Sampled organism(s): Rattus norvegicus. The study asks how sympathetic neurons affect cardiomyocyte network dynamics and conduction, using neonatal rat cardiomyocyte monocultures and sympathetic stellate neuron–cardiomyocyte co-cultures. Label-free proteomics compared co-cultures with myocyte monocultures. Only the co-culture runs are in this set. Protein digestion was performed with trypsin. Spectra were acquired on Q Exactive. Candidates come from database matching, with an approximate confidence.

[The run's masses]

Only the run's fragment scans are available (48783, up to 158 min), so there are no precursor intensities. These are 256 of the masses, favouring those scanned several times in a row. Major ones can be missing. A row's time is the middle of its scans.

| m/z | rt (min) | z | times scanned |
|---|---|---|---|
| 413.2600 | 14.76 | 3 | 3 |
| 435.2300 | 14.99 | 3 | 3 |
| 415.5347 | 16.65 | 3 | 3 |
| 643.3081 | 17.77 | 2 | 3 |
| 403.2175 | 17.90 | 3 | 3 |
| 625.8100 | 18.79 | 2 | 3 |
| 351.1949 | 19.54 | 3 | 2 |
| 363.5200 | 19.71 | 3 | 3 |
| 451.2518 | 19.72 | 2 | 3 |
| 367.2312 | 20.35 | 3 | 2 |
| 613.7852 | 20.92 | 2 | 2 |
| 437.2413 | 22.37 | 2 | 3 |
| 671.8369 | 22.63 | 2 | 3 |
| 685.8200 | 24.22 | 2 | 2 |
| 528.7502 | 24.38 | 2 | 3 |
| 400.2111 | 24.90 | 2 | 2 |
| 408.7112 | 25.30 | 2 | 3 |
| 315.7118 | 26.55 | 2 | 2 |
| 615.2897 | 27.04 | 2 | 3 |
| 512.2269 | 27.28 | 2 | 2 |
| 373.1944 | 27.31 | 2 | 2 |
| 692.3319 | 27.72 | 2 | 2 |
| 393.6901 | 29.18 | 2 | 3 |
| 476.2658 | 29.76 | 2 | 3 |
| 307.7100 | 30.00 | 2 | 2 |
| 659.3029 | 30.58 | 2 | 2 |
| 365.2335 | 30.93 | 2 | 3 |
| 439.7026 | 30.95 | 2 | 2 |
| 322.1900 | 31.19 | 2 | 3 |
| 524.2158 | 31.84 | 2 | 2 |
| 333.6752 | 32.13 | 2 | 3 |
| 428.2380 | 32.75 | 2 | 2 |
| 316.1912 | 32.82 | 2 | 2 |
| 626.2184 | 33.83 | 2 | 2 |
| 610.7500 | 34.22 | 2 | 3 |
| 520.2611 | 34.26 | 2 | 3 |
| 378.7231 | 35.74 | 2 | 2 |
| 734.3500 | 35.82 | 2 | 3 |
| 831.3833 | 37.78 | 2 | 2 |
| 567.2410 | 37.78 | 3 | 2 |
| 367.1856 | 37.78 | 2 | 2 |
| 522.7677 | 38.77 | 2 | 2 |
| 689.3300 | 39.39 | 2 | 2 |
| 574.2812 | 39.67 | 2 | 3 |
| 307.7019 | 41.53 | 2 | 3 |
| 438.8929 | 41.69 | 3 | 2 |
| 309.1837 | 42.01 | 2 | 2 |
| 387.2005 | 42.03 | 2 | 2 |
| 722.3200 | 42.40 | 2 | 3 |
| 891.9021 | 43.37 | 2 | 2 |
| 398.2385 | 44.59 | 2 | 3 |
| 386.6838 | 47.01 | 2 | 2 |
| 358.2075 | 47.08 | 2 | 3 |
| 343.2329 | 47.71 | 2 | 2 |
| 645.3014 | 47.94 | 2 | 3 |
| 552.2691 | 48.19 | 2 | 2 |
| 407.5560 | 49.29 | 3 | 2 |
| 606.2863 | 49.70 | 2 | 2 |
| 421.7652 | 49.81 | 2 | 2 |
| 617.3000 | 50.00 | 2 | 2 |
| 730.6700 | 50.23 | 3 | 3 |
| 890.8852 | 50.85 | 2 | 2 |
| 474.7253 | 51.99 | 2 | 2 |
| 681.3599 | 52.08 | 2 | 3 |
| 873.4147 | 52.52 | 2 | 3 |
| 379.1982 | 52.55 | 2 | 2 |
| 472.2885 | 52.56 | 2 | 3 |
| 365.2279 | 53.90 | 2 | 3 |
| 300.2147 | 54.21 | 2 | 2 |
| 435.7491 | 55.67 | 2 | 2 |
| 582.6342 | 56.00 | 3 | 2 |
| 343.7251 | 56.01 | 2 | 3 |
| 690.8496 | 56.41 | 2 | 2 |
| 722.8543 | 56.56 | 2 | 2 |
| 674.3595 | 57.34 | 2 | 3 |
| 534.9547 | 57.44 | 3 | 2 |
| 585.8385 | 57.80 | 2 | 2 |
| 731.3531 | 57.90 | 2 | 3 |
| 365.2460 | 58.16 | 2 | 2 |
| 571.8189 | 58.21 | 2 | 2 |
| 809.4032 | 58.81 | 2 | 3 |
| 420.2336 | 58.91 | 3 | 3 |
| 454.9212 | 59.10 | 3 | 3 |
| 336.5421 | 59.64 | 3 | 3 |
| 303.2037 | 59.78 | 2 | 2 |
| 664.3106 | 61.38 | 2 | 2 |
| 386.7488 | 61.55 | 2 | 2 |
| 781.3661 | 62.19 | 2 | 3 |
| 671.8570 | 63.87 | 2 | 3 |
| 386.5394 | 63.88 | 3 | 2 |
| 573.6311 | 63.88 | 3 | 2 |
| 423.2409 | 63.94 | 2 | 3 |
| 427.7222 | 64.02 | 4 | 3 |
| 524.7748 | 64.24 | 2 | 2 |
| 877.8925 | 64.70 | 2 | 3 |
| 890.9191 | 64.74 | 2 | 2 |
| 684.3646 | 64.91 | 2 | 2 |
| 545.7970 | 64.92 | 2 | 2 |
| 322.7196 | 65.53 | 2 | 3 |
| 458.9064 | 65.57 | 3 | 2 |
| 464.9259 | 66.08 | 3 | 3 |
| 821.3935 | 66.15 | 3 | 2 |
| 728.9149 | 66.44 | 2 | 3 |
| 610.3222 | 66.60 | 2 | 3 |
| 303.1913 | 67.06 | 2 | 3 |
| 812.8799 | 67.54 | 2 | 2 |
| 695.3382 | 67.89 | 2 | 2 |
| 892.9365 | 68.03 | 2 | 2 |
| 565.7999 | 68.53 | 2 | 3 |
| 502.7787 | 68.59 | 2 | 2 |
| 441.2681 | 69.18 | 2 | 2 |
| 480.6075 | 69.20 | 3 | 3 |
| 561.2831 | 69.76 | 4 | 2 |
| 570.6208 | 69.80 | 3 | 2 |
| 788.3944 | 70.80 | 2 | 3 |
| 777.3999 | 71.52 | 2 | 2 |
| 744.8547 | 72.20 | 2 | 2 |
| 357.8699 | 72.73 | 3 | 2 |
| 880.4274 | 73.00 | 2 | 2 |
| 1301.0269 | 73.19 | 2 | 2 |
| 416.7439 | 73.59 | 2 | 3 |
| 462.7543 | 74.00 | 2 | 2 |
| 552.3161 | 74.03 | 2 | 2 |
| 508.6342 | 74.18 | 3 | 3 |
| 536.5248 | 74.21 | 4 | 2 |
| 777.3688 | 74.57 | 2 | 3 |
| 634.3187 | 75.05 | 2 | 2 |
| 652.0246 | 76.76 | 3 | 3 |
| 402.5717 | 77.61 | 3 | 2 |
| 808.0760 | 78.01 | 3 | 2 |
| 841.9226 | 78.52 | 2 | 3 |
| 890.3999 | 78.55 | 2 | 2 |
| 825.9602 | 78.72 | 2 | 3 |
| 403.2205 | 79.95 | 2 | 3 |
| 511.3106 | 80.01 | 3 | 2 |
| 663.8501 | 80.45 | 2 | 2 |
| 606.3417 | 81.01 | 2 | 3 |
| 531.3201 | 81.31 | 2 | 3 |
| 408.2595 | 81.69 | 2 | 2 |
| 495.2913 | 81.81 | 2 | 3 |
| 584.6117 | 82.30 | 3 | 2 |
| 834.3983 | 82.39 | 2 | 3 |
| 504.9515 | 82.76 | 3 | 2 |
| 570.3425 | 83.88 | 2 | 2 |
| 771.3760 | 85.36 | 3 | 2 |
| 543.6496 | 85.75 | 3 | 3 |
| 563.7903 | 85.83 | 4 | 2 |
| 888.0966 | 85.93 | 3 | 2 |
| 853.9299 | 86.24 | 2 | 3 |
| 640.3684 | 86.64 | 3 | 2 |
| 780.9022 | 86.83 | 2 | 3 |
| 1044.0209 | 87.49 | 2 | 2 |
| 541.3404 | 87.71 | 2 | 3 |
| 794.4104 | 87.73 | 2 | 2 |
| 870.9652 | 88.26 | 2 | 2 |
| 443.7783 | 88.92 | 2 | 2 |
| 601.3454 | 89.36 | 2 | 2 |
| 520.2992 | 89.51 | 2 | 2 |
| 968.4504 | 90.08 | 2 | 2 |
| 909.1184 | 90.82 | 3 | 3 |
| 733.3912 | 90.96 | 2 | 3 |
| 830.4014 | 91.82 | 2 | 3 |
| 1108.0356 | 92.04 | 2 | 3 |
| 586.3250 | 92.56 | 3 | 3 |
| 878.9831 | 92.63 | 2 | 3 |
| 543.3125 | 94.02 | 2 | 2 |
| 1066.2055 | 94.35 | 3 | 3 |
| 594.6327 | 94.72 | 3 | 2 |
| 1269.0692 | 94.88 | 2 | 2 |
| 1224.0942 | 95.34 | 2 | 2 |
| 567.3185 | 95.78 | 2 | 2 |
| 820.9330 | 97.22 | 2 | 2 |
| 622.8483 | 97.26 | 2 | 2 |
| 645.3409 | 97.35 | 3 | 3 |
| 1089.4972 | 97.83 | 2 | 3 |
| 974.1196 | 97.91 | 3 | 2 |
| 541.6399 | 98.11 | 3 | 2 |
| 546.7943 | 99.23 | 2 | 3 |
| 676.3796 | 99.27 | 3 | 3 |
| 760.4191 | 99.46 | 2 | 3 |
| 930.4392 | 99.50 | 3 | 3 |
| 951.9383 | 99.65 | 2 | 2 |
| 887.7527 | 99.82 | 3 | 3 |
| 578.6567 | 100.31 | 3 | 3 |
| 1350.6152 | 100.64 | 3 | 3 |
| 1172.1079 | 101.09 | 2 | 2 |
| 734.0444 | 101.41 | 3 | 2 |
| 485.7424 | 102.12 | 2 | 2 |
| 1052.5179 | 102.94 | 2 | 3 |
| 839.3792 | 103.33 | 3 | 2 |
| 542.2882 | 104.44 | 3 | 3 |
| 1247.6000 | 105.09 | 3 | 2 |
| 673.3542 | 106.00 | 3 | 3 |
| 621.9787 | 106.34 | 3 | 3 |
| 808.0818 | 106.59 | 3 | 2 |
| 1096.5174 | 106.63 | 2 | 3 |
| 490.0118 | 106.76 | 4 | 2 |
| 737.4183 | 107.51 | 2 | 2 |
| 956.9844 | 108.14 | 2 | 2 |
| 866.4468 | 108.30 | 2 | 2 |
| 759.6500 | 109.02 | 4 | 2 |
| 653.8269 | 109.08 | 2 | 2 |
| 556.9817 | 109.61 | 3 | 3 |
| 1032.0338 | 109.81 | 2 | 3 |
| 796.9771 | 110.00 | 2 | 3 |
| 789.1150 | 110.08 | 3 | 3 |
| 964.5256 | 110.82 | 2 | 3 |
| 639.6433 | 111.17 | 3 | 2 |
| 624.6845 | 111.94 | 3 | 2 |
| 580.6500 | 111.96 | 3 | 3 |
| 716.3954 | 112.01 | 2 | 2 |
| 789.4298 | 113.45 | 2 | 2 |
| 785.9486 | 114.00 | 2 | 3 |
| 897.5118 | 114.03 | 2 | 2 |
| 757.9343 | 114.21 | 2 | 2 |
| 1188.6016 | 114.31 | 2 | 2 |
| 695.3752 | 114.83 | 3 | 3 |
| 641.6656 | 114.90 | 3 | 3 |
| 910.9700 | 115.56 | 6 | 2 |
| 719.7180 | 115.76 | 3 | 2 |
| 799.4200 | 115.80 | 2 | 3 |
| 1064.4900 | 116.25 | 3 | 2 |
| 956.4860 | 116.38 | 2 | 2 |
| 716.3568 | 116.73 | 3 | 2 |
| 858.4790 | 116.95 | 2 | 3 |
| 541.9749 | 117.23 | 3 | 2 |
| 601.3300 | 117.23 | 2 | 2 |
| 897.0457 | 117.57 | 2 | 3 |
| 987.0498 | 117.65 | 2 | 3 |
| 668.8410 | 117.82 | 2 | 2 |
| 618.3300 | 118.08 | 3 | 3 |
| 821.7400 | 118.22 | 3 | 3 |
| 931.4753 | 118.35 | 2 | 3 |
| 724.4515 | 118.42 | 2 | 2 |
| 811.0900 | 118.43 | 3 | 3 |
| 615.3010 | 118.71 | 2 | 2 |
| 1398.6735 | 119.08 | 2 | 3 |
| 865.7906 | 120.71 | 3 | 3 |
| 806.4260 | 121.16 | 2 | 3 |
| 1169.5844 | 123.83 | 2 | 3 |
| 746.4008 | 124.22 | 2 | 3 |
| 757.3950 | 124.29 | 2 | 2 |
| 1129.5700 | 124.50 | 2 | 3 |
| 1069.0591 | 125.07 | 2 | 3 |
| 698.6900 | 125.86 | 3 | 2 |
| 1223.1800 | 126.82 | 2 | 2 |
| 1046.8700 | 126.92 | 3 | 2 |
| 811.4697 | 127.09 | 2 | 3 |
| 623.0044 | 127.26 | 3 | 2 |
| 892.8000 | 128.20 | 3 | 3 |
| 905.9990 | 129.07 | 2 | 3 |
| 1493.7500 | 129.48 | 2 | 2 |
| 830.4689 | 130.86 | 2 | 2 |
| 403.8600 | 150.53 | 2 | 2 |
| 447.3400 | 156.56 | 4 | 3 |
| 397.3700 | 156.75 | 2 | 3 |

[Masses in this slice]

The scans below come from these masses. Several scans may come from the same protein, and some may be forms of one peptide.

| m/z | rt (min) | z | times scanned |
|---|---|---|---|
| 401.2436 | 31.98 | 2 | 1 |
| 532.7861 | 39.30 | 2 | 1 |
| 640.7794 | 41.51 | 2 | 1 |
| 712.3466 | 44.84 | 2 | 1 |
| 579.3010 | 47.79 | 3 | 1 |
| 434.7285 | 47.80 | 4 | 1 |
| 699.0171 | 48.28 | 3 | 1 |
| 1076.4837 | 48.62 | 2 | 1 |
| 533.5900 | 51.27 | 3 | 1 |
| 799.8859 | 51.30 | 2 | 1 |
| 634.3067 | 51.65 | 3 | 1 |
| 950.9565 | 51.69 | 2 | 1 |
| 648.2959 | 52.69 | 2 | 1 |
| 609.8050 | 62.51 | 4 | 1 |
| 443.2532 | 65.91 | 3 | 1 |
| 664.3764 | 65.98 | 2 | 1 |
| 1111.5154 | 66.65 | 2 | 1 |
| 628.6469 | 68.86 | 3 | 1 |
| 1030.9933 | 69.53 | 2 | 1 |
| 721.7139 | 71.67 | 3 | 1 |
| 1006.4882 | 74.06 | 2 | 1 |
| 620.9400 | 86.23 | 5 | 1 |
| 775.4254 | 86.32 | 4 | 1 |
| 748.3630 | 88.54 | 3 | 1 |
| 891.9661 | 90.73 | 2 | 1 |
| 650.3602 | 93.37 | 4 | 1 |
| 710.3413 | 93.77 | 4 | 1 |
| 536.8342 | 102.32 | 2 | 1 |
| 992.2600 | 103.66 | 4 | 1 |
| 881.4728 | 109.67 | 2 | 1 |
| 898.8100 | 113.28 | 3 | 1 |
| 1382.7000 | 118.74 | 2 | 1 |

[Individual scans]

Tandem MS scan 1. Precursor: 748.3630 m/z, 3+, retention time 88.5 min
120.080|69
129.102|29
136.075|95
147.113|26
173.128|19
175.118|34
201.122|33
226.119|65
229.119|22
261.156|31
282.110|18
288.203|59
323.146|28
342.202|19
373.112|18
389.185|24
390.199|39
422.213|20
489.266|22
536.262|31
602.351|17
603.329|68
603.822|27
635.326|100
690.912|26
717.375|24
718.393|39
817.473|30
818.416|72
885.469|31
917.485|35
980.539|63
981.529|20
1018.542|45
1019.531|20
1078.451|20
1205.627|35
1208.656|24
Proposed peptides:
1. ANHVNVPDC(cam)AFTVTDLVEGGK - 0.99
Source protein: Titin (Ttn, A0A8I5ZUN3)
Ion assignments:
  147.113 y1
  261.156 y3
  390.199 y4
  489.266 y5
  602.351 y6
  717.375 y7
  818.416 y8
  917.485 y9
  1018.542 y10
  323.146 b3
  422.213 b4
  536.262 b5
  635.326 b6
  129.102 y1-H2O
  173.128 int(TV-CO)
  201.122 int(TV)
  229.119 int(DL)
  342.202 int(LVE)
  120.080 Imm-F

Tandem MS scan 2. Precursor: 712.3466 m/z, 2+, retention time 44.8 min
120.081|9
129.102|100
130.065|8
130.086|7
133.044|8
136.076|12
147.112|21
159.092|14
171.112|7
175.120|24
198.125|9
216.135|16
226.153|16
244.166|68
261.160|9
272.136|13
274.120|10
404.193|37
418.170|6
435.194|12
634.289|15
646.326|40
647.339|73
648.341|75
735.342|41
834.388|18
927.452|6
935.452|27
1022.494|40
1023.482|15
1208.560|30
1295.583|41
Proposed peptides:
1. KSWSTVTTEC(cam)PK - 0.99
Source protein: Titin (Ttn, A0A8I5ZUN3)
Ion assignments:
  147.112 y1
  244.166 y2
  404.193 y3
  634.289 y5
  735.342 y6
  834.388 y7
  935.452 y8
  1022.494 y9
  1208.560 y10
  1295.583 y11
  216.135 b2
  129.102 y1-H2O
  130.086 y1-NH3
  226.153 y2-H2O
  198.125 b2-H2O
  274.120 int(SW)
  133.044 Imm-C(cam)
  159.092 Imm-W

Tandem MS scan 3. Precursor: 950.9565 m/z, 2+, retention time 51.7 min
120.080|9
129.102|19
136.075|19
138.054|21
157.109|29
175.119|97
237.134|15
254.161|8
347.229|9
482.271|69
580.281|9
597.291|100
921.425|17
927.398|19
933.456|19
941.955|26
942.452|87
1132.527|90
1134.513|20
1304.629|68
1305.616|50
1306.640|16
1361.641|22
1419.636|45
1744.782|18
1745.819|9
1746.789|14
Proposed peptides:
1. RPIDDGGSEITGYHVER - 0.90
Source protein: Titin (Ttn, A0A8I5ZUN3)
Ion assignments:
  175.119 y1
  1304.629 y12
  1419.636 y13
  1744.782 y16
  254.161 b2
  482.271 b4
  597.291 b5
  927.398 b9
  1361.641 b13
  157.109 y1-H2O
  237.134 b2-NH3
  580.281 b5-NH3
  941.955 precursor-H2O²⁺
  942.452 precursor-NH3²⁺
  136.075 Imm-Y

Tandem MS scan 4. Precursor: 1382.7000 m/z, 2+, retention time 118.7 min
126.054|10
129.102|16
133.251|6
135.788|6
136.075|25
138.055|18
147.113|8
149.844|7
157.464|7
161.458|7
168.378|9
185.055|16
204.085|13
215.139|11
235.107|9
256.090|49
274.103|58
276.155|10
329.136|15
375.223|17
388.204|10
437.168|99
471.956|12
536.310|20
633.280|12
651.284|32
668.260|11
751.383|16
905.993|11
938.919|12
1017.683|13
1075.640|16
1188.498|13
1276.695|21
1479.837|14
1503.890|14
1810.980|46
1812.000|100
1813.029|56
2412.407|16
Proposed peptides:
1. DSAYITWDPPIIDGGSPIINYVVEK isolated at M+2 - 0.85
2. DSAYITWDPPIIDGGSPIIN(deam)YVVEK isolated at M+1 - 0.05
The 1 Da shift has two readings: isotope or deamidation.
Source protein: Titin (Ttn, A0A8I5ZUN3)
Ion assignments, taking the likeliest candidate:
  147.113 y1
  276.155 y2
  375.223 y3
  1810.980 y17
  905.993 y17²⁺
  274.103 b3
  437.168 b4
  129.102 y1-H2O
  185.055 b2-H2O
  256.090 b3-H2O
  633.280 b6-H2O
  215.139 int(IT)
  235.107 int(AY)
  536.310 int(PPIID)
  136.075 Imm-Y

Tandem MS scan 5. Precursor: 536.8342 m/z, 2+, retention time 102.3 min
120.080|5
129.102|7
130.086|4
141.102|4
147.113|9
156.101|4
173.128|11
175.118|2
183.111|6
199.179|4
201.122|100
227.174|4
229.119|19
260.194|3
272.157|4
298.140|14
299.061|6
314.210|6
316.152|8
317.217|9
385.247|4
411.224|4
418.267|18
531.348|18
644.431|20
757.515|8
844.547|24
Proposed peptides:
1. DLSLIITGLK - 0.99
Source protein: Titin (Ttn, A0A8I5ZUN3)
Ion assignments:
  147.113 y1
  260.194 y2
  317.217 y3
  418.267 y4
  531.348 y5
  644.431 y6
  757.515 y7
  844.547 y8
  229.119 b2
  316.152 b3
  129.102 y1-H2O
  130.086 y1-NH3
  314.210 y6-NH3²⁺
  298.140 b3-H2O
  411.224 b4-H2O
  201.122 a2
  199.179 int(LI-CO)
  227.174 int(LI)
  272.157 int(ITG)

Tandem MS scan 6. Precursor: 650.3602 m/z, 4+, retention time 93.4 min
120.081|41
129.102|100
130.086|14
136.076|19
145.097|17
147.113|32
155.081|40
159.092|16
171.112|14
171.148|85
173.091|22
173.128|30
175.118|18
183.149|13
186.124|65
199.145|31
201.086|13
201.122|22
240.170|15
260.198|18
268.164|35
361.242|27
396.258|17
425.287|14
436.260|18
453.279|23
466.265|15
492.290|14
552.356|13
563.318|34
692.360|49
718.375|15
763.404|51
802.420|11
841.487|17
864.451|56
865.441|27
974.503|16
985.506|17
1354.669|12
Proposed peptides:
1. VVGKPGIPTGPIKFDEVTAEAMTLK - 0.90
Source protein: Titin (Ttn, A0A8I5ZUN3)
Ion assignments:
  147.113 y1
  260.198 y2
  361.242 y3
  492.290 y4
  563.318 y5
  692.360 y6
  763.404 y7
  864.451 y8
  1354.669 y12
  974.503 y18²⁺
  199.145 b2
  129.102 y1-H2O
  130.086 y1-NH3
  171.148 a2
  145.097 int(TA-CO)
  155.081 int(PG)
  171.112 int(GI)
  173.091 int(TA)
  173.128 int(VT-CO)
  186.124 int(GK)
  201.086 int(AE)
  201.122 int(VT)
  268.164 int(PGI)
  466.265 int(PGIPT)
  120.081 Imm-F

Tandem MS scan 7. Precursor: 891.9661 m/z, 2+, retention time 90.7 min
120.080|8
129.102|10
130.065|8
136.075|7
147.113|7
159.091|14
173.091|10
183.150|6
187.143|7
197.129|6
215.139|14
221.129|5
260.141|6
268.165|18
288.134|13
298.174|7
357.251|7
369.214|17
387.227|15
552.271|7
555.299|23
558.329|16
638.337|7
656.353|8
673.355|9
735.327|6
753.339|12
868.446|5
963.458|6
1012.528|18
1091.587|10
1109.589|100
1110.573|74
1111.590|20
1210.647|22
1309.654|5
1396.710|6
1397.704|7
Proposed peptides:
1. ATLTWTPPLEDGGSPIK - 0.99
Source protein: Titin (Ttn, A0A8I5ZUN3)
Ion assignments:
  147.113 y1
  357.251 y3
  558.329 y6
  673.355 y7
  1012.528 y10
  1109.589 y11
  555.299 y11²⁺
  1210.647 y12
  1396.710 y13
  173.091 b2
  387.227 b4
  868.446 b8
  1110.573 b10
  129.102 y1-H2O
  1091.587 y11-H2O
  268.165 b3-H2O
  369.214 b4-H2O
  656.353 b6-H2O
  187.143 int(TL-CO)
  197.129 int(TL-H2O)
  215.139 int(TL)
  260.141 int(TW-CO)
  288.134 int(TW)
  298.174 int(SPI)
  552.271 int(PPLED)
  159.091 Imm-W
  1397.704 y13 isotope

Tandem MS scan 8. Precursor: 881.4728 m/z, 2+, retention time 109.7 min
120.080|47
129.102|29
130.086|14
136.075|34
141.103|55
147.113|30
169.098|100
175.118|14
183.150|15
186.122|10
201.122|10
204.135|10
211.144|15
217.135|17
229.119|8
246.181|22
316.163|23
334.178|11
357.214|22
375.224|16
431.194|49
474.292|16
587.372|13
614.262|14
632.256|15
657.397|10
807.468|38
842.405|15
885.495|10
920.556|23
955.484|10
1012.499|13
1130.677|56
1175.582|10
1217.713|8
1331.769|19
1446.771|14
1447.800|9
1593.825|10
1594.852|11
Proposed peptides:
1. PAFDGGSPIIGYLVEVK - 0.99
Source protein: Titin (Ttn, A0A8I5ZUN3)
Ion assignments:
  147.113 y1
  246.181 y2
  375.224 y3
  474.292 y4
  587.372 y5
  807.468 y7
  920.556 y8
  1130.677 y10
  1217.713 y11
  1331.769 y13
  1446.771 y14
  1593.825 y15
  169.098 b2
  316.163 b3
  431.194 b4
  632.256 b7
  842.405 b9
  955.484 b10
  1012.499 b11
  1175.582 b12
  129.102 y1-H2O
  130.086 y1-NH3
  357.214 y3-H2O
  614.262 b7-H2O
  141.103 a2
  183.150 int(PI-CO)
  201.122 int(VE-CO)
  211.144 int(PI)
  229.119 int(VE)
  334.178 int(IGY)
  657.397 int(PIIGYL)
  120.080 Imm-F
  136.075 Imm-Y

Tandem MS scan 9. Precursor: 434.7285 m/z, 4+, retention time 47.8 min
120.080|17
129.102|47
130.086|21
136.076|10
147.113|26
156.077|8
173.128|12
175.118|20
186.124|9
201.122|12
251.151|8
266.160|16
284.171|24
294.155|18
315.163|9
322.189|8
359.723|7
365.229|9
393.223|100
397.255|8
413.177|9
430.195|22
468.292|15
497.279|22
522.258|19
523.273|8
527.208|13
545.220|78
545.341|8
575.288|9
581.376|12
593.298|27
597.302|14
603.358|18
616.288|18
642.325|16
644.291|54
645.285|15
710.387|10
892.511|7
Proposed peptides:
1. KGEDDVVTSSHLAIHK - 0.99
Source protein: Titin (Ttn, A0A8I5ZUN3)
Ion assignments:
  147.113 y1
  284.171 y2
  397.255 y3
  468.292 y4
  581.376 y5
  359.723 y6²⁺
  892.511 y8
  497.279 y9²⁺
  186.124 b2
  315.163 b3
  430.195 b4
  545.220 b5
  644.291 b6
  129.102 y1-H2O
  130.086 y1-NH3
  266.160 y2-H2O
  527.208 b5-H2O
  173.128 int(VT-CO)
  201.122 int(VT)
  251.151 int(HL)
  322.189 int(HLA)
  413.177 int(TSSH)

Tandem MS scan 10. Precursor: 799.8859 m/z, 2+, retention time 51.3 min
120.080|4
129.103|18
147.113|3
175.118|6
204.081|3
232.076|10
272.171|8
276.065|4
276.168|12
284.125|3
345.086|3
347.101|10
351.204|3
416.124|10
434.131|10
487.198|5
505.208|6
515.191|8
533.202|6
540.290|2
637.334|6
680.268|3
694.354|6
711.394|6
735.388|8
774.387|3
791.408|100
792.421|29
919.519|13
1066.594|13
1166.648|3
Proposed peptides:
1. AC(cam)DSVFKPGPPGNPR - 0.99
Source protein: Titin (Ttn, A0A8I5ZUN3)
Ion assignments:
  175.118 y1
  272.171 y2
  540.290 y5
  637.334 y6
  694.354 y7
  791.408 y8
  919.519 y9
  1066.594 y10
  232.076 b2
  347.101 b3
  434.131 b4
  533.202 b5
  680.268 b6
  774.387 y8-NH3
  416.124 b4-H2O
  515.191 b5-H2O
  204.081 a2
  505.208 a5
  276.065 int(C(cam)D)
  276.168 int(FK)
  120.080 Imm-F

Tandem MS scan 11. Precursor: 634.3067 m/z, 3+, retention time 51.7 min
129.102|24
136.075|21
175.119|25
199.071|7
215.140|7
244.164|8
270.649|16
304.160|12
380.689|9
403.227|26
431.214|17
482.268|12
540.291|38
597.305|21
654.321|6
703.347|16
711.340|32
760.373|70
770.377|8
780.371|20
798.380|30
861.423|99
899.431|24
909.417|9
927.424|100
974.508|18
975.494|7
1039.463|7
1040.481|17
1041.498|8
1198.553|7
The same neutral mass as scan 3, in a different charge state and at about the same time. The peaks in common include that scan's b4, b5 and y1.
Proposed peptides:
1. RPIDDGGSEITGYHVER - 0.99
Source protein: Titin (Ttn, A0A8I5ZUN3)
Ion assignments:
  175.119 y1
  304.160 y2
  403.227 y3
  540.291 y4
  270.649 y4²⁺
  703.347 y5
  760.373 y6
  380.689 y6²⁺
  861.423 y7
  431.214 y7²⁺
  974.508 y8
  482.268 b4
  597.305 b5
  654.321 b6
  711.340 b7
  798.380 b8
  927.424 b9
  1040.481 b10
  1198.553 b12
  780.371 b8-H2O
  909.417 b9-H2O
  770.377 a8
  215.140 int(IT)
  136.075 Imm-Y

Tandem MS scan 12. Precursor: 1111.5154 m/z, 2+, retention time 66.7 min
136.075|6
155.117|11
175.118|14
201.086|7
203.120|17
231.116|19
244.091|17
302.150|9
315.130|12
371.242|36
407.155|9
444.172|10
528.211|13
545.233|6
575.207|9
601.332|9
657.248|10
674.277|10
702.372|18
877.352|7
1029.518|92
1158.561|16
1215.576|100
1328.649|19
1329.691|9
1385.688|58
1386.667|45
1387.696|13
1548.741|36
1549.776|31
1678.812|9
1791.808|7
Proposed peptides:
1. VMAENEYGIGEPTETTEPVR - 0.99
Source protein: Titin (Ttn, A0A8I5ZUN3)
Ion assignments:
  175.118 y1
  371.242 y3
  601.332 y5
  702.372 y6
  1029.518 y9
  1158.561 y10
  1215.576 y11
  1328.649 y12
  1385.688 y13
  1548.741 y14
  1791.808 y16
  231.116 b2
  302.150 b3
  545.233 b5
  674.277 b6
  528.211 b5-NH3
  657.248 b6-NH3
  877.352 b8-NH3
  203.120 a2
  201.086 int(AE)
  244.091 int(EN)
  315.130 int(AEN)
  407.155 int(NEY)
  444.172 int(AENE)
  136.075 Imm-Y

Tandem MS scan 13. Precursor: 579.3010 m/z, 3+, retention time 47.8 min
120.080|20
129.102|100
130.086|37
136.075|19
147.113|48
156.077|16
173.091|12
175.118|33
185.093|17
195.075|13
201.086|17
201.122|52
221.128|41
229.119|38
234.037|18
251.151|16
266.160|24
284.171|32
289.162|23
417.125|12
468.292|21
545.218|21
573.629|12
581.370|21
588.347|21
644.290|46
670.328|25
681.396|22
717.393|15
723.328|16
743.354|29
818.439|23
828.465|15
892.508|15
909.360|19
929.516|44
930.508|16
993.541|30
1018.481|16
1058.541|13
The same neutral mass as scan 9, at another charge and at about the same time. The peaks in common include scan 9's b5, b6, y1, y2, y4, y5 and y8.
Proposed peptides:
1. KGEDDVVTSSHLAIHK - 0.99
Source protein: Titin (Ttn, A0A8I5ZUN3)
Ion assignments:
  147.113 y1
  284.171 y2
  468.292 y4
  581.370 y5
  892.508 y8
  993.541 y9
  545.218 b5
  644.290 b6
  743.354 b7
  1018.481 b10
  670.328 b13²⁺
  129.102 y1-H2O
  130.086 y1-NH3
  266.160 y2-H2O
  573.629 precursor-NH3³⁺
  417.125 int(GEDD)

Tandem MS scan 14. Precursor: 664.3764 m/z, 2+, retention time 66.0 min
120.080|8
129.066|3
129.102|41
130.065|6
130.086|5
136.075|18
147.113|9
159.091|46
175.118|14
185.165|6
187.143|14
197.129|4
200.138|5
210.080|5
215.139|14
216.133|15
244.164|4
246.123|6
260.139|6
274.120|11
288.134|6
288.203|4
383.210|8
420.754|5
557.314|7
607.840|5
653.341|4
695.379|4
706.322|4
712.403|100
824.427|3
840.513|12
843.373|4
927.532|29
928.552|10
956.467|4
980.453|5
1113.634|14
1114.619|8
Proposed peptides:
1. ITWSKPNVNLR - 0.99
Source protein: Titin (Ttn, A0A8I5ZUN3)
Ion assignments:
  175.118 y1
  288.203 y2
  712.403 y6
  840.513 y7
  420.754 y7²⁺
  927.532 y8
  1113.634 y9
  557.314 y9²⁺
  607.840 y10²⁺
  215.139 b2
  197.129 b2-H2O
  383.210 b3-H2O
  695.379 b6-H2O
  187.143 a2
  216.133 int(SK)
  246.123 int(WS-CO)
  260.139 int(TW-CO)
  274.120 int(WS)
  288.134 int(TW)
  159.091 Imm-W

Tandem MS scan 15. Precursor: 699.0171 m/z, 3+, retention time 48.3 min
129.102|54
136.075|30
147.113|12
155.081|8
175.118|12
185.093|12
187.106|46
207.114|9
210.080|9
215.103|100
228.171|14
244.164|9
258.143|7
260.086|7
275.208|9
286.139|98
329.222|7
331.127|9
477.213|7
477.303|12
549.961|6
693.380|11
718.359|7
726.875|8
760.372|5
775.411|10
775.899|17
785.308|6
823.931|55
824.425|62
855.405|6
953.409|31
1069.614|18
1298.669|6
Proposed peptides:
1. DVAYPPGPPSNAHVTDTTKK - 0.99
Source protein: Titin (Ttn, A0A8I5ZUN3)
Ion assignments:
  147.113 y1
  275.208 y2
  477.303 y4
  693.380 y6
  1298.669 y12
  726.875 y14²⁺
  823.931 y16²⁺
  215.103 b2
  286.139 b3
  129.102 y1-H2O
  718.359 y14-NH3²⁺
  187.106 a2
  258.143 a3
  155.081 int(PG)
  185.093 int(PS)
  136.075 Imm-Y
  824.425 y16²⁺ isotope

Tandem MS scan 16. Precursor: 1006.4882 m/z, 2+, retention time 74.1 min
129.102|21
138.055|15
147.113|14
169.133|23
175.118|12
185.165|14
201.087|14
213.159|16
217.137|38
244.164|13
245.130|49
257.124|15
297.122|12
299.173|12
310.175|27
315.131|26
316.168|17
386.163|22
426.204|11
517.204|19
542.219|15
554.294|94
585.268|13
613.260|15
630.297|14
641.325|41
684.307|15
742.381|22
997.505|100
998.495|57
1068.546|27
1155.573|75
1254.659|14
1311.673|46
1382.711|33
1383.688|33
Proposed peptides:
1. IMAENAAGVSAPSATSPFYK - 0.99
Source protein: Titin (Ttn, A0A8I5ZUN3)
Ion assignments:
  147.113 y1
  310.175 y2
  554.294 y4
  641.325 y5
  742.381 y6
  997.505 y9
  1068.546 y10
  1155.573 y11
  1254.659 y12
  1311.673 y13
  1382.711 y14
  245.130 b2
  316.168 b3
  630.297 b6
  129.102 y1-H2O
  542.219 b5-NH3
  613.260 b6-NH3
  684.307 b7-NH3
  217.137 a2
  201.087 int(AE)
  257.124 int(NAA)
  297.122 int(AEN-H2O)
  299.173 int(AAGV)
  315.131 int(AEN)

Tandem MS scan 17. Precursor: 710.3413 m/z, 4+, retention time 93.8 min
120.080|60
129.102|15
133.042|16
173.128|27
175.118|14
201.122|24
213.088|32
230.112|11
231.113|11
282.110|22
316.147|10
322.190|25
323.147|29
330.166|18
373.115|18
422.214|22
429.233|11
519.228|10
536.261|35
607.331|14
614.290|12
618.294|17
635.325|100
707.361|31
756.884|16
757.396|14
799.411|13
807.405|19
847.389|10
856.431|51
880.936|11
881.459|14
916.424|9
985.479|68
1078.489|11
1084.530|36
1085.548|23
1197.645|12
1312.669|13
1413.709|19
Against scan 1, this peptide measures about 595.27 Da heavier. The peaks in common include scan 1's b3, b4, b5 and b6. Shifted by that mass: scan 1's y3 to 856.431 (y7 here), y4 to 985.479 (y8 here), y5 to 1084.530 (y9 here), y6 to 1197.645 (y10 here), y7 to 1312.669 (y11 here).
Proposed peptides:
1. ANHVNVPDC(cam)AFTVTDLVEGGKYEFR - 0.99
Source protein: Titin (Ttn, A0A8I5ZUN3)
Ion assignments:
  175.118 y1
  322.190 y2
  614.290 y4
  799.411 y6
  856.431 y7
  985.479 y8
  1084.530 y9
  1197.645 y10
  1312.669 y11
  1413.709 y12
  707.361 y12²⁺
  756.884 y13²⁺
  807.405 y14²⁺
  880.936 y15²⁺
  323.147 b3
  422.214 b4
  536.261 b5
  635.325 b6
  847.389 b8
  1078.489 b10
  519.228 b5-NH3
  618.294 b6-NH3
  607.331 a6
  173.128 int(TV-CO)
  201.122 int(TV)
  213.088 int(PD)
  330.166 int(TDL)
  373.115 int(PDC(cam))
  429.233 int(VTDL)
  120.080 Imm-F
  133.042 Imm-C(cam)

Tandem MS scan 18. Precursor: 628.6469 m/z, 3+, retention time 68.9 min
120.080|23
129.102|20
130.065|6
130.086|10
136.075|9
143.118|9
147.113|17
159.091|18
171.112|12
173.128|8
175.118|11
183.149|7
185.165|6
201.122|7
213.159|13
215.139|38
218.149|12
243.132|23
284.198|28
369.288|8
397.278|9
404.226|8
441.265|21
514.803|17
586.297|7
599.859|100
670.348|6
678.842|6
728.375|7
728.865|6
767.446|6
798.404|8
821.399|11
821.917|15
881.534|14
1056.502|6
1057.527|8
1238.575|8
Proposed peptides:
1. LEADVSGRPPPTMEWAK - 0.90
Source protein: Titin (Ttn, A0A8I5ZUN3)
Ion assignments:
  147.113 y1
  218.149 y2
  404.226 y3
  1056.502 y9
  678.842 y12²⁺
  728.375 y13²⁺
  821.399 y15²⁺
  243.132 b2
  129.102 y1-H2O
  130.086 y1-NH3
  201.122 y2-NH3
  215.139 a2
  159.091 Imm-W

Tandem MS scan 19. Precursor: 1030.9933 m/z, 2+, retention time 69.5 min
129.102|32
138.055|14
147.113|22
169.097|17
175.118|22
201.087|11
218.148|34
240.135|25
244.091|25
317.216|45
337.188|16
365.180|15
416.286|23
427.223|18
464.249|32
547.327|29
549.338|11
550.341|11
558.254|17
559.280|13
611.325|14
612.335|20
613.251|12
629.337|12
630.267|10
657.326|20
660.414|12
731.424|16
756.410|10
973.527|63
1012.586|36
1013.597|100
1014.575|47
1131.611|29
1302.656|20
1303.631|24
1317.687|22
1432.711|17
Proposed peptides:
1. VSAENENGEGTPSEIMVVAK - 0.99
Source protein: Titin (Ttn, A0A8I5ZUN3)
Ion assignments:
  147.113 y1
  218.148 y2
  317.216 y3
  416.286 y4
  547.327 y5
  660.414 y6
  973.527 y9
  1131.611 y11
  1317.687 y13
  630.267 b6
  129.102 y1-H2O
  169.097 b2-H2O
  240.135 b3-H2O
  613.251 b6-NH3
  244.091 int(GEG)
  657.326 int(PSEIMV)

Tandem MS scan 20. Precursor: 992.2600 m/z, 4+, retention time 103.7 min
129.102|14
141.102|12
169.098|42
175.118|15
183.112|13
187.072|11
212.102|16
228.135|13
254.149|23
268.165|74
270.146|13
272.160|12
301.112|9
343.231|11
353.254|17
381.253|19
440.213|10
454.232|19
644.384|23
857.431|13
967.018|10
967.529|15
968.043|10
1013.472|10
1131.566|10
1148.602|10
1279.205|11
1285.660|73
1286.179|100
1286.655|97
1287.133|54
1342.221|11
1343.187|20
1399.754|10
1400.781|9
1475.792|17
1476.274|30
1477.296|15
Proposed peptides:
1. ISAVNDAGVGEPAVIPNVEIVEKETAPDFELDAELRR isolated at M+3 - 0.40
2. ISAVN(deam)DAGVGEPAVIPNVEIVEKETAPDFELDAELRR isolated at M+2 - 0.15
The 1 Da shift has two readings: isotope or deamidation.
Source protein: Titin (Ttn, A0A8I5ZUN3), if the peptide is right
Ion assignments, taking the likeliest candidate:
  175.118 y1
  644.384 y5
  1148.602 y9
  454.232 y11³⁺
  1285.660 y22²⁺
  857.431 y22³⁺
  1342.221 y23²⁺
  1475.792 y26²⁺
  272.160 b3
  1013.472 b11
  1131.566 y9-NH3
  183.112 b2-H2O
  254.149 b3-H2O
  228.135 int(AGV)
  268.165 int(PAV)
  270.146 int(TAP)
  301.112 int(NDA)
  440.213 int(PNVE)

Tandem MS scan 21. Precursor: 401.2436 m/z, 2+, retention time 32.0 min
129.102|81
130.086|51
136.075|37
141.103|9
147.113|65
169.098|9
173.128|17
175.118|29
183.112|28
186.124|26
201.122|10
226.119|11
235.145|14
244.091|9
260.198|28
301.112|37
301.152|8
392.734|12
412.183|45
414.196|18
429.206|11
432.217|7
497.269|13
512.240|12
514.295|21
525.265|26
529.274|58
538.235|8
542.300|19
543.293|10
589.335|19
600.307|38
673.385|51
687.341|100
Proposed peptides:
1. KGDQILK - 0.99
Source protein: Titin (Ttn, A0A8I5ZUN3)
Ion assignments:
  147.113 y1
  260.198 y2
  673.385 y6
  186.124 b2
  301.152 b3
  429.206 b4
  542.300 b5
  129.102 y1-H2O
  130.086 y1-NH3
  169.098 b2-NH3
  412.183 b4-NH3
  525.265 b5-NH3
  514.295 a5
  392.734 precursor-NH3²⁺
  301.112 int(GDQ)
  414.196 int(GDQI)

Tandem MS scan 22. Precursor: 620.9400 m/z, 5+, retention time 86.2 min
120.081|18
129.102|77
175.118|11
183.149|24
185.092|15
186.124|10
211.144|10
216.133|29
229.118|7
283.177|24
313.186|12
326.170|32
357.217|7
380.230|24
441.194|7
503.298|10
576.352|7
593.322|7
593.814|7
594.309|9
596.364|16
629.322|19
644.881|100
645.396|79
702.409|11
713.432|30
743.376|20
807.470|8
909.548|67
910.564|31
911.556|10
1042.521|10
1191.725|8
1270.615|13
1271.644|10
Proposed peptides:
1. SKPSKPSEPTFALDPIDPPGKPVPLNITR isolated at M+2 - 0.90
Source protein: Titin (Ttn, A0A8I5ZUN3)
Ion assignments:
  175.118 y1
  503.298 y4
  713.432 y6
  357.217 y6²⁺
  909.548 y8
  1191.725 y11
  596.364 y11²⁺
  644.881 y12²⁺
  702.409 y13²⁺
  807.470 y15²⁺
  216.133 b2
  313.186 b3
  593.814 b11²⁺
  629.322 b12²⁺
  743.376 b14²⁺
  186.124 y3-H2O²⁺
  183.149 int(PI-CO)
  185.092 int(PS)
  211.144 int(PI)
  229.118 int(LD)
  283.177 int(PGK)
  326.170 int(LDP)
  380.230 int(PPGK)
  441.194 int(DPID)
  576.352 int(PPGKPV)
  120.081 Imm-F

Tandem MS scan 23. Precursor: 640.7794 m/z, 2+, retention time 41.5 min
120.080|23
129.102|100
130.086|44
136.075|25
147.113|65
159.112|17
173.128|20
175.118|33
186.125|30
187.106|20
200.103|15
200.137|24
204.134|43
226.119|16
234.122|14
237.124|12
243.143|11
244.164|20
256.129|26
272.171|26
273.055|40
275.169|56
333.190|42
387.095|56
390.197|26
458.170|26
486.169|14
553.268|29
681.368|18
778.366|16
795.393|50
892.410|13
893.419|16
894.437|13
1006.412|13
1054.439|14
Proposed peptides:
1. C(pyrocam)ENVNKYDAGK - 0.75
Source protein: Titin (Ttn, A0A8I5ZUN3), if the peptide is right
Ion assignments:
  147.113 y1
  204.134 y2
  275.169 y3
  390.197 y4
  553.268 y5
  681.368 y6
  795.393 y7
  273.055 b2
  387.095 b3
  486.169 b4
  1006.412 b8
  129.102 y1-H2O
  130.086 y1-NH3
  186.125 y2-H2O
  187.106 y2-NH3
  778.366 y7-NH3
  458.170 a4
  136.075 Imm-Y

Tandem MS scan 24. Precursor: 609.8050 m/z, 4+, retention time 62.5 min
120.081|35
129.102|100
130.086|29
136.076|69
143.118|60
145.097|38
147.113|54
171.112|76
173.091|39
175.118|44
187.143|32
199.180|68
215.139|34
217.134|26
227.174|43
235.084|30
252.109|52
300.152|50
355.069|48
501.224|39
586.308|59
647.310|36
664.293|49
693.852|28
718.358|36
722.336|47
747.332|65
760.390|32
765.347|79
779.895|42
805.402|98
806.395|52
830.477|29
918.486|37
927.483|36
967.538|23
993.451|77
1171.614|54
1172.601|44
Proposed peptides:
1. KDAGEYTITATNPFGTKEEHVK - 0.90
Source protein: Titin (Ttn, A0A8I5ZUN3)
Ion assignments:
  147.113 y1
  927.483 y8
  1171.614 y10
  586.308 y10²⁺
  693.852 y12²⁺
  779.895 y14²⁺
  501.224 b5
  664.293 b6
  765.347 b7
  129.102 y1-H2O
  130.086 y1-NH3
  747.332 b7-H2O
  120.081 Imm-F
  136.076 Imm-Y

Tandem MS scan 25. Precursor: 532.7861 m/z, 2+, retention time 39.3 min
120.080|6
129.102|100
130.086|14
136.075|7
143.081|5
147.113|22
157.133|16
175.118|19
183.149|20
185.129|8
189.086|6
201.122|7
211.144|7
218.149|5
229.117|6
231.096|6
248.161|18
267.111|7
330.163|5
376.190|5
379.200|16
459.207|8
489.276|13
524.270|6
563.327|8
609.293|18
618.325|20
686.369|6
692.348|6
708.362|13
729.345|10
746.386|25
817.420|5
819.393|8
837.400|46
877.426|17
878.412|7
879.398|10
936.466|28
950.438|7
Proposed peptides:
1. KVEVTEMTK - 0.99
Source protein: Titin (Ttn, A0A8I5ZUN3)
Ion assignments:
  147.113 y1
  248.161 y2
  379.200 y3
  609.293 y5
  708.362 y6
  837.400 y7
  936.466 y8
  686.369 b6
  817.420 b7
  129.102 y1-H2O
  130.086 y1-NH3
  819.393 y7-H2O
  211.144 b2-NH3
  524.270 precursor-NH3²⁺
  330.163 int(EVT)
  459.207 int(EVTE)

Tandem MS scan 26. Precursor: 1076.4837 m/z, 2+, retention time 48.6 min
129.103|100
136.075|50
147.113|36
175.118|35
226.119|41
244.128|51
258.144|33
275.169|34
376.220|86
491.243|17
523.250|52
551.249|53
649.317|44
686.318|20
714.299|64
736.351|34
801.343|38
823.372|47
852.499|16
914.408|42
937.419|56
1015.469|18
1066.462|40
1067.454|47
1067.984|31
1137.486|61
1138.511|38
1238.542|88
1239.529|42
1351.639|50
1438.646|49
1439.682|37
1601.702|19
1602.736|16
Proposed peptides:
1. KDSGYYSLTAENSSGTDTQK - 0.99
Source protein: Titin (Ttn, A0A8I5ZUN3)
Ion assignments:
  147.113 y1
  275.169 y2
  376.220 y3
  491.243 y4
  649.317 y6
  736.351 y7
  823.372 y8
  937.419 y9
  1066.462 y10
  1137.486 y11
  1238.542 y12
  1351.639 y13
  1438.646 y14
  1601.702 y15
  244.128 b2
  551.249 b5
  714.299 b6
  801.343 b7
  914.408 b8
  1015.469 b9
  129.103 y1-H2O
  258.144 y2-NH3
  226.119 b2-H2O
  523.250 a5
  1067.984 precursor-NH3²⁺
  136.075 Imm-Y

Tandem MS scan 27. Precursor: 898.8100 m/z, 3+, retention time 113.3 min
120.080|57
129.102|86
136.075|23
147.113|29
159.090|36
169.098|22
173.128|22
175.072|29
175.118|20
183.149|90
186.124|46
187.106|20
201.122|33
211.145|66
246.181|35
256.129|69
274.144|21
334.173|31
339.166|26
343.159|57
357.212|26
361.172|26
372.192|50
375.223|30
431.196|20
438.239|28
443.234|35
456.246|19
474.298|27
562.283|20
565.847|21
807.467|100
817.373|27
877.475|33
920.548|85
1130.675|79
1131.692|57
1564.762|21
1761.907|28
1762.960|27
Proposed peptides:
1. SSVSLSWGKPAFDGGSPIIGYLVEVK isolated at M+1 - 0.90
Source protein: Titin (Ttn, A0A8I5ZUN3)
Ion assignments:
  147.113 y1
  246.181 y2
  375.223 y3
  474.298 y4
  807.467 y7
  920.548 y8
  1130.675 y10
  565.847 y10²⁺
  175.072 b2
  274.144 b3
  361.172 b4
  129.102 y1-H2O
  357.212 y3-H2O
  256.129 b3-H2O
  343.159 b4-H2O
  456.246 b5-H2O
  169.098 int(PA)
  173.128 int(SL-CO)
  183.149 int(PI-CO)
  186.124 int(GK)
  187.106 int(SV)
  201.122 int(SL)
  211.145 int(PI)
  431.196 int(PAFD)
  120.080 Imm-F
  136.075 Imm-Y
  159.090 Imm-W

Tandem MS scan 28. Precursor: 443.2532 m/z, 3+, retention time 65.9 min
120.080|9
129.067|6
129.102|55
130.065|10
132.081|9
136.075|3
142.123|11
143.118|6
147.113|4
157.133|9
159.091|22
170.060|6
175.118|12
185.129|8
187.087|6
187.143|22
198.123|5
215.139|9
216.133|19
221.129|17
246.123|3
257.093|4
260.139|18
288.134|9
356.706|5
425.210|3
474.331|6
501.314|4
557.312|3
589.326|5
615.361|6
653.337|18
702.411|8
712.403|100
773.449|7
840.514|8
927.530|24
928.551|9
The same neutral mass as scan 14, in a different charge state and at about the same time. Shared peaks include scan 14's b2, y1, y6, y7, y8 and y9²⁺.
Proposed peptides:
1. ITWSKPNVNLR - 0.99
Source protein: Titin (Ttn, A0A8I5ZUN3)
Ion assignments:
  175.118 y1
  501.314 y4
  615.361 y5
  712.403 y6
  356.706 y6²⁺
  840.514 y7
  927.530 y8
  557.312 y9²⁺
  215.139 b2
  187.143 a2
  198.123 int(SK-H2O)
  216.133 int(SK)
  260.139 int(TW-CO)
  288.134 int(TW)
  159.091 Imm-W

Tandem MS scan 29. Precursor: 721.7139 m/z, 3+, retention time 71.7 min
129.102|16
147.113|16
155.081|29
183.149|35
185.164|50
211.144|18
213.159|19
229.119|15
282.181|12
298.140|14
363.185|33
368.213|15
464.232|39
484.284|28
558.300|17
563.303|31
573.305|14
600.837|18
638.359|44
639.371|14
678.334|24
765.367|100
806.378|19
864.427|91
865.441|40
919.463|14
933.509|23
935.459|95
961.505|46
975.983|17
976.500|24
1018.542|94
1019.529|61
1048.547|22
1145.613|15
Proposed peptides:
1. VLDRPGPPEGPLAVSDVTSEK - 0.99
Source protein: Titin (Ttn, A0A8I5ZUN3)
Ion assignments:
  147.113 y1
  363.185 y3
  464.232 y4
  563.303 y5
  678.334 y6
  765.367 y7
  864.427 y8
  935.459 y9
  1048.547 y10
  1145.613 y11
  573.305 y11²⁺
  975.983 y19²⁺
  213.159 b2
  484.284 b4
  638.359 b6
  368.213 b7²⁺
  961.505 b9
  1018.542 b10
  558.300 b11²⁺
  129.102 y1-H2O
  185.164 a2
  933.509 a9
  155.081 int(PG)
  183.149 int(PL-CO)
  211.144 int(PL)
  229.119 int(LD)
  282.181 int(PLA)

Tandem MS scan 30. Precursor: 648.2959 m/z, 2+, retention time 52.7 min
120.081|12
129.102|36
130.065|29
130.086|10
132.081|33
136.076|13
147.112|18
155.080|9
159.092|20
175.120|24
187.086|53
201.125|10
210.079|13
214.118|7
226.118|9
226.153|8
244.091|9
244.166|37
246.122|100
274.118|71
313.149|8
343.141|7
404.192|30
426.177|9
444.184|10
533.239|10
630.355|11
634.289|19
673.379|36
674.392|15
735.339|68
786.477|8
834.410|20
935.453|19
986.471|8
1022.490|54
Against scan 2, this peptide measures about 128.10 Da lighter. Shared peaks include scan 2's y1, y2, y3, y5, y6, y8 and y9.
Proposed peptides:
1. SWSTVTTEC(cam)PK - 0.99
Source protein: Titin (Ttn, A0A8I5ZUN3)
Ion assignments:
  147.112 y1
  244.166 y2
  404.192 y3
  533.239 y4
  634.289 y5
  735.339 y6
  834.410 y7
  935.453 y8
  1022.490 y9
  274.118 b2
  129.102 y1-H2O
  130.086 y1-NH3
  343.141 b3-H2O
  444.184 b4-H2O
  246.122 a2
  201.125 int(TV)
  159.092 Imm-W

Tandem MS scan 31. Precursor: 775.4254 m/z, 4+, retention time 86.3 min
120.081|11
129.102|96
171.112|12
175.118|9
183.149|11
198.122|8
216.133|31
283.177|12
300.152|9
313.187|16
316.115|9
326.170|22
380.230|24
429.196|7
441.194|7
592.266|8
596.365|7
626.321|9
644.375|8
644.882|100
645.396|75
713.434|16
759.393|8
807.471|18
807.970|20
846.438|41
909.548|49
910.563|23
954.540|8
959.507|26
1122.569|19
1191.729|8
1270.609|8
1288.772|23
Proposed peptides:
1. SKPSKPSEPTFALDPIDPPGKPVPLNITR - 0.90
Source protein: Titin (Ttn, A0A8I5ZUN3)
Ion assignments:
  175.118 y1
  713.434 y6
  909.548 y8
  1191.729 y11
  596.365 y11²⁺
  1288.772 y12
  644.882 y12²⁺
  807.471 y15²⁺
  216.133 b2
  313.187 b3
  198.122 b2-H2O
  283.177 int(PGK)
  300.152 int(ALD)
  326.170 int(LDP)
  380.230 int(PPGK)
  441.194 int(DPID)
  120.081 Imm-F
  807.970 y15²⁺ isotope

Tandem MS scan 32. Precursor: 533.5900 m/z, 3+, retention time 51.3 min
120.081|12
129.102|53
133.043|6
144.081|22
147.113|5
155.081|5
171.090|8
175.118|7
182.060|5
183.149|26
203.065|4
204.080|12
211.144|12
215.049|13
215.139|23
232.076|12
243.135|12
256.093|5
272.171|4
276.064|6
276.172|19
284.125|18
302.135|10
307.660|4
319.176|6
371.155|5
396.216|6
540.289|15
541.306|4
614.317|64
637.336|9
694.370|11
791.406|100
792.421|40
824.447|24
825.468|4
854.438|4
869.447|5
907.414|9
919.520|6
Same neutral mass as scan 10, in a different charge state and at about the same time. Recurring here: scan 10's b2, y1, y2, y5, y6, y7, y8 and y9.
Proposed peptides:
1. AC(cam)DSVFKPGPPGNPR - 0.99
Source protein: Titin (Ttn, A0A8I5ZUN3)
Ion assignments:
  175.118 y1
  272.171 y2
  540.289 y5
  637.336 y6
  319.176 y6²⁺
  694.370 y7
  791.406 y8
  396.216 y8²⁺
  919.520 y9
  232.076 b2
  204.080 a2
  284.125 int(DSV-H2O)
  302.135 int(DSV)
  120.081 Imm-F
  133.043 Imm-C(cam)

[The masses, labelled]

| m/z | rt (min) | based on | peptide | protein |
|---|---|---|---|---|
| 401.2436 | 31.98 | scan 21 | KGDQILK | Ttn |
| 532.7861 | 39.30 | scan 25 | KVEVTEMTK | Ttn |
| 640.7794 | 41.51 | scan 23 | C(pyrocam)ENVNKYDAGK (uncertain) | Ttn, if the peptide is right |
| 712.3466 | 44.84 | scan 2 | KSWSTVTTEC(cam)PK | Ttn |
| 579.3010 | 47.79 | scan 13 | KGEDDVVTSSHLAIHK | Ttn |
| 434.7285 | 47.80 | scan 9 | KGEDDVVTSSHLAIHK | Ttn |
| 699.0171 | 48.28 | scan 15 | DVAYPPGPPSNAHVTDTTKK | Ttn |
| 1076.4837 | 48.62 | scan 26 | KDSGYYSLTAENSSGTDTQK | Ttn |
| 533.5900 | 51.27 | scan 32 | AC(cam)DSVFKPGPPGNPR | Ttn |
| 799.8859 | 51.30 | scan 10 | AC(cam)DSVFKPGPPGNPR | Ttn |
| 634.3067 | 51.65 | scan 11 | RPIDDGGSEITGYHVER | Ttn |
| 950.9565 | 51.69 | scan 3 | RPIDDGGSEITGYHVER | Ttn |
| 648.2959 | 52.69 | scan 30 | SWSTVTTEC(cam)PK | Ttn |
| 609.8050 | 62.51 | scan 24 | KDAGEYTITATNPFGTKEEHVK | Ttn |
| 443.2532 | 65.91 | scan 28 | ITWSKPNVNLR | Ttn |
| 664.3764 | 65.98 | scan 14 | ITWSKPNVNLR | Ttn |
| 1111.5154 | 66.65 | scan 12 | VMAENEYGIGEPTETTEPVR | Ttn |
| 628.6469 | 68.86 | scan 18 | LEADVSGRPPPTMEWAK | Ttn |
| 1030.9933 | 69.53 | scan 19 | VSAENENGEGTPSEIMVVAK | Ttn |
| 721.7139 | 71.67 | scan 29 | VLDRPGPPEGPLAVSDVTSEK | Ttn |
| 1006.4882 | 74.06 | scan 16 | IMAENAAGVSAPSATSPFYK | Ttn |
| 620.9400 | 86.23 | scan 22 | SKPSKPSEPTFALDPIDPPGKPVPLNITR isolated at M+2 | Ttn |
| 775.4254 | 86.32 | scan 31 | SKPSKPSEPTFALDPIDPPGKPVPLNITR | Ttn |
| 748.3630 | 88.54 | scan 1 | ANHVNVPDC(cam)AFTVTDLVEGGK | Ttn |
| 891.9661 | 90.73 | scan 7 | ATLTWTPPLEDGGSPIK | Ttn |
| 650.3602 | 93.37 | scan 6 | VVGKPGIPTGPIKFDEVTAEAMTLK | Ttn |
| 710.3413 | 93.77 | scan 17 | ANHVNVPDC(cam)AFTVTDLVEGGKYEFR | Ttn |
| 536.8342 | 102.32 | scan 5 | DLSLIITGLK | Ttn |
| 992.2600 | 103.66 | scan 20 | ISAVNDAGVGEPAVIPNVEIVEKETAPDFELDAELRR isolated at M+3 (only a guess) | Ttn, if the peptide is right |
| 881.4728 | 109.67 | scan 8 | PAFDGGSPIIGYLVEVK | Ttn |
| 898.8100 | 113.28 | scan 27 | SSVSLSWGKPAFDGGSPIIGYLVEVK isolated at M+1 | Ttn |
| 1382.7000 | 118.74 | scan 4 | DSAYITWDPPIIDGGSPIINYVVEK isolated at M+2 | Ttn |

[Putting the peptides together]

- Scans 1, 2, 3, 4, 5, 6, 7, 8, 9, 10, 11, 12, 13, 14, 15, 16, 17, 18, 19, 21, 22, 24, 25, 26, 27, 28, 29, 30, 31 and 32: 25 peptides of Titin (Ttn, A0A8I5ZUN3). These scans cover residues 19129-19137, 19180-19189, 19259-19274, 19289-19308, 19928-19953, 20050-20060, 20126-20150, 20156-20167, 20280-20299, 20397-20421, 20648-20672, 20770-20791, 20814-20830, 20919-20935, 20993-21012, 21266-21285, 21426-21432, 21667-21695, 21806-21822, 21876-21896 and 22054-22088 of its 33800 residues. Scans 20 and 23 may belong here too.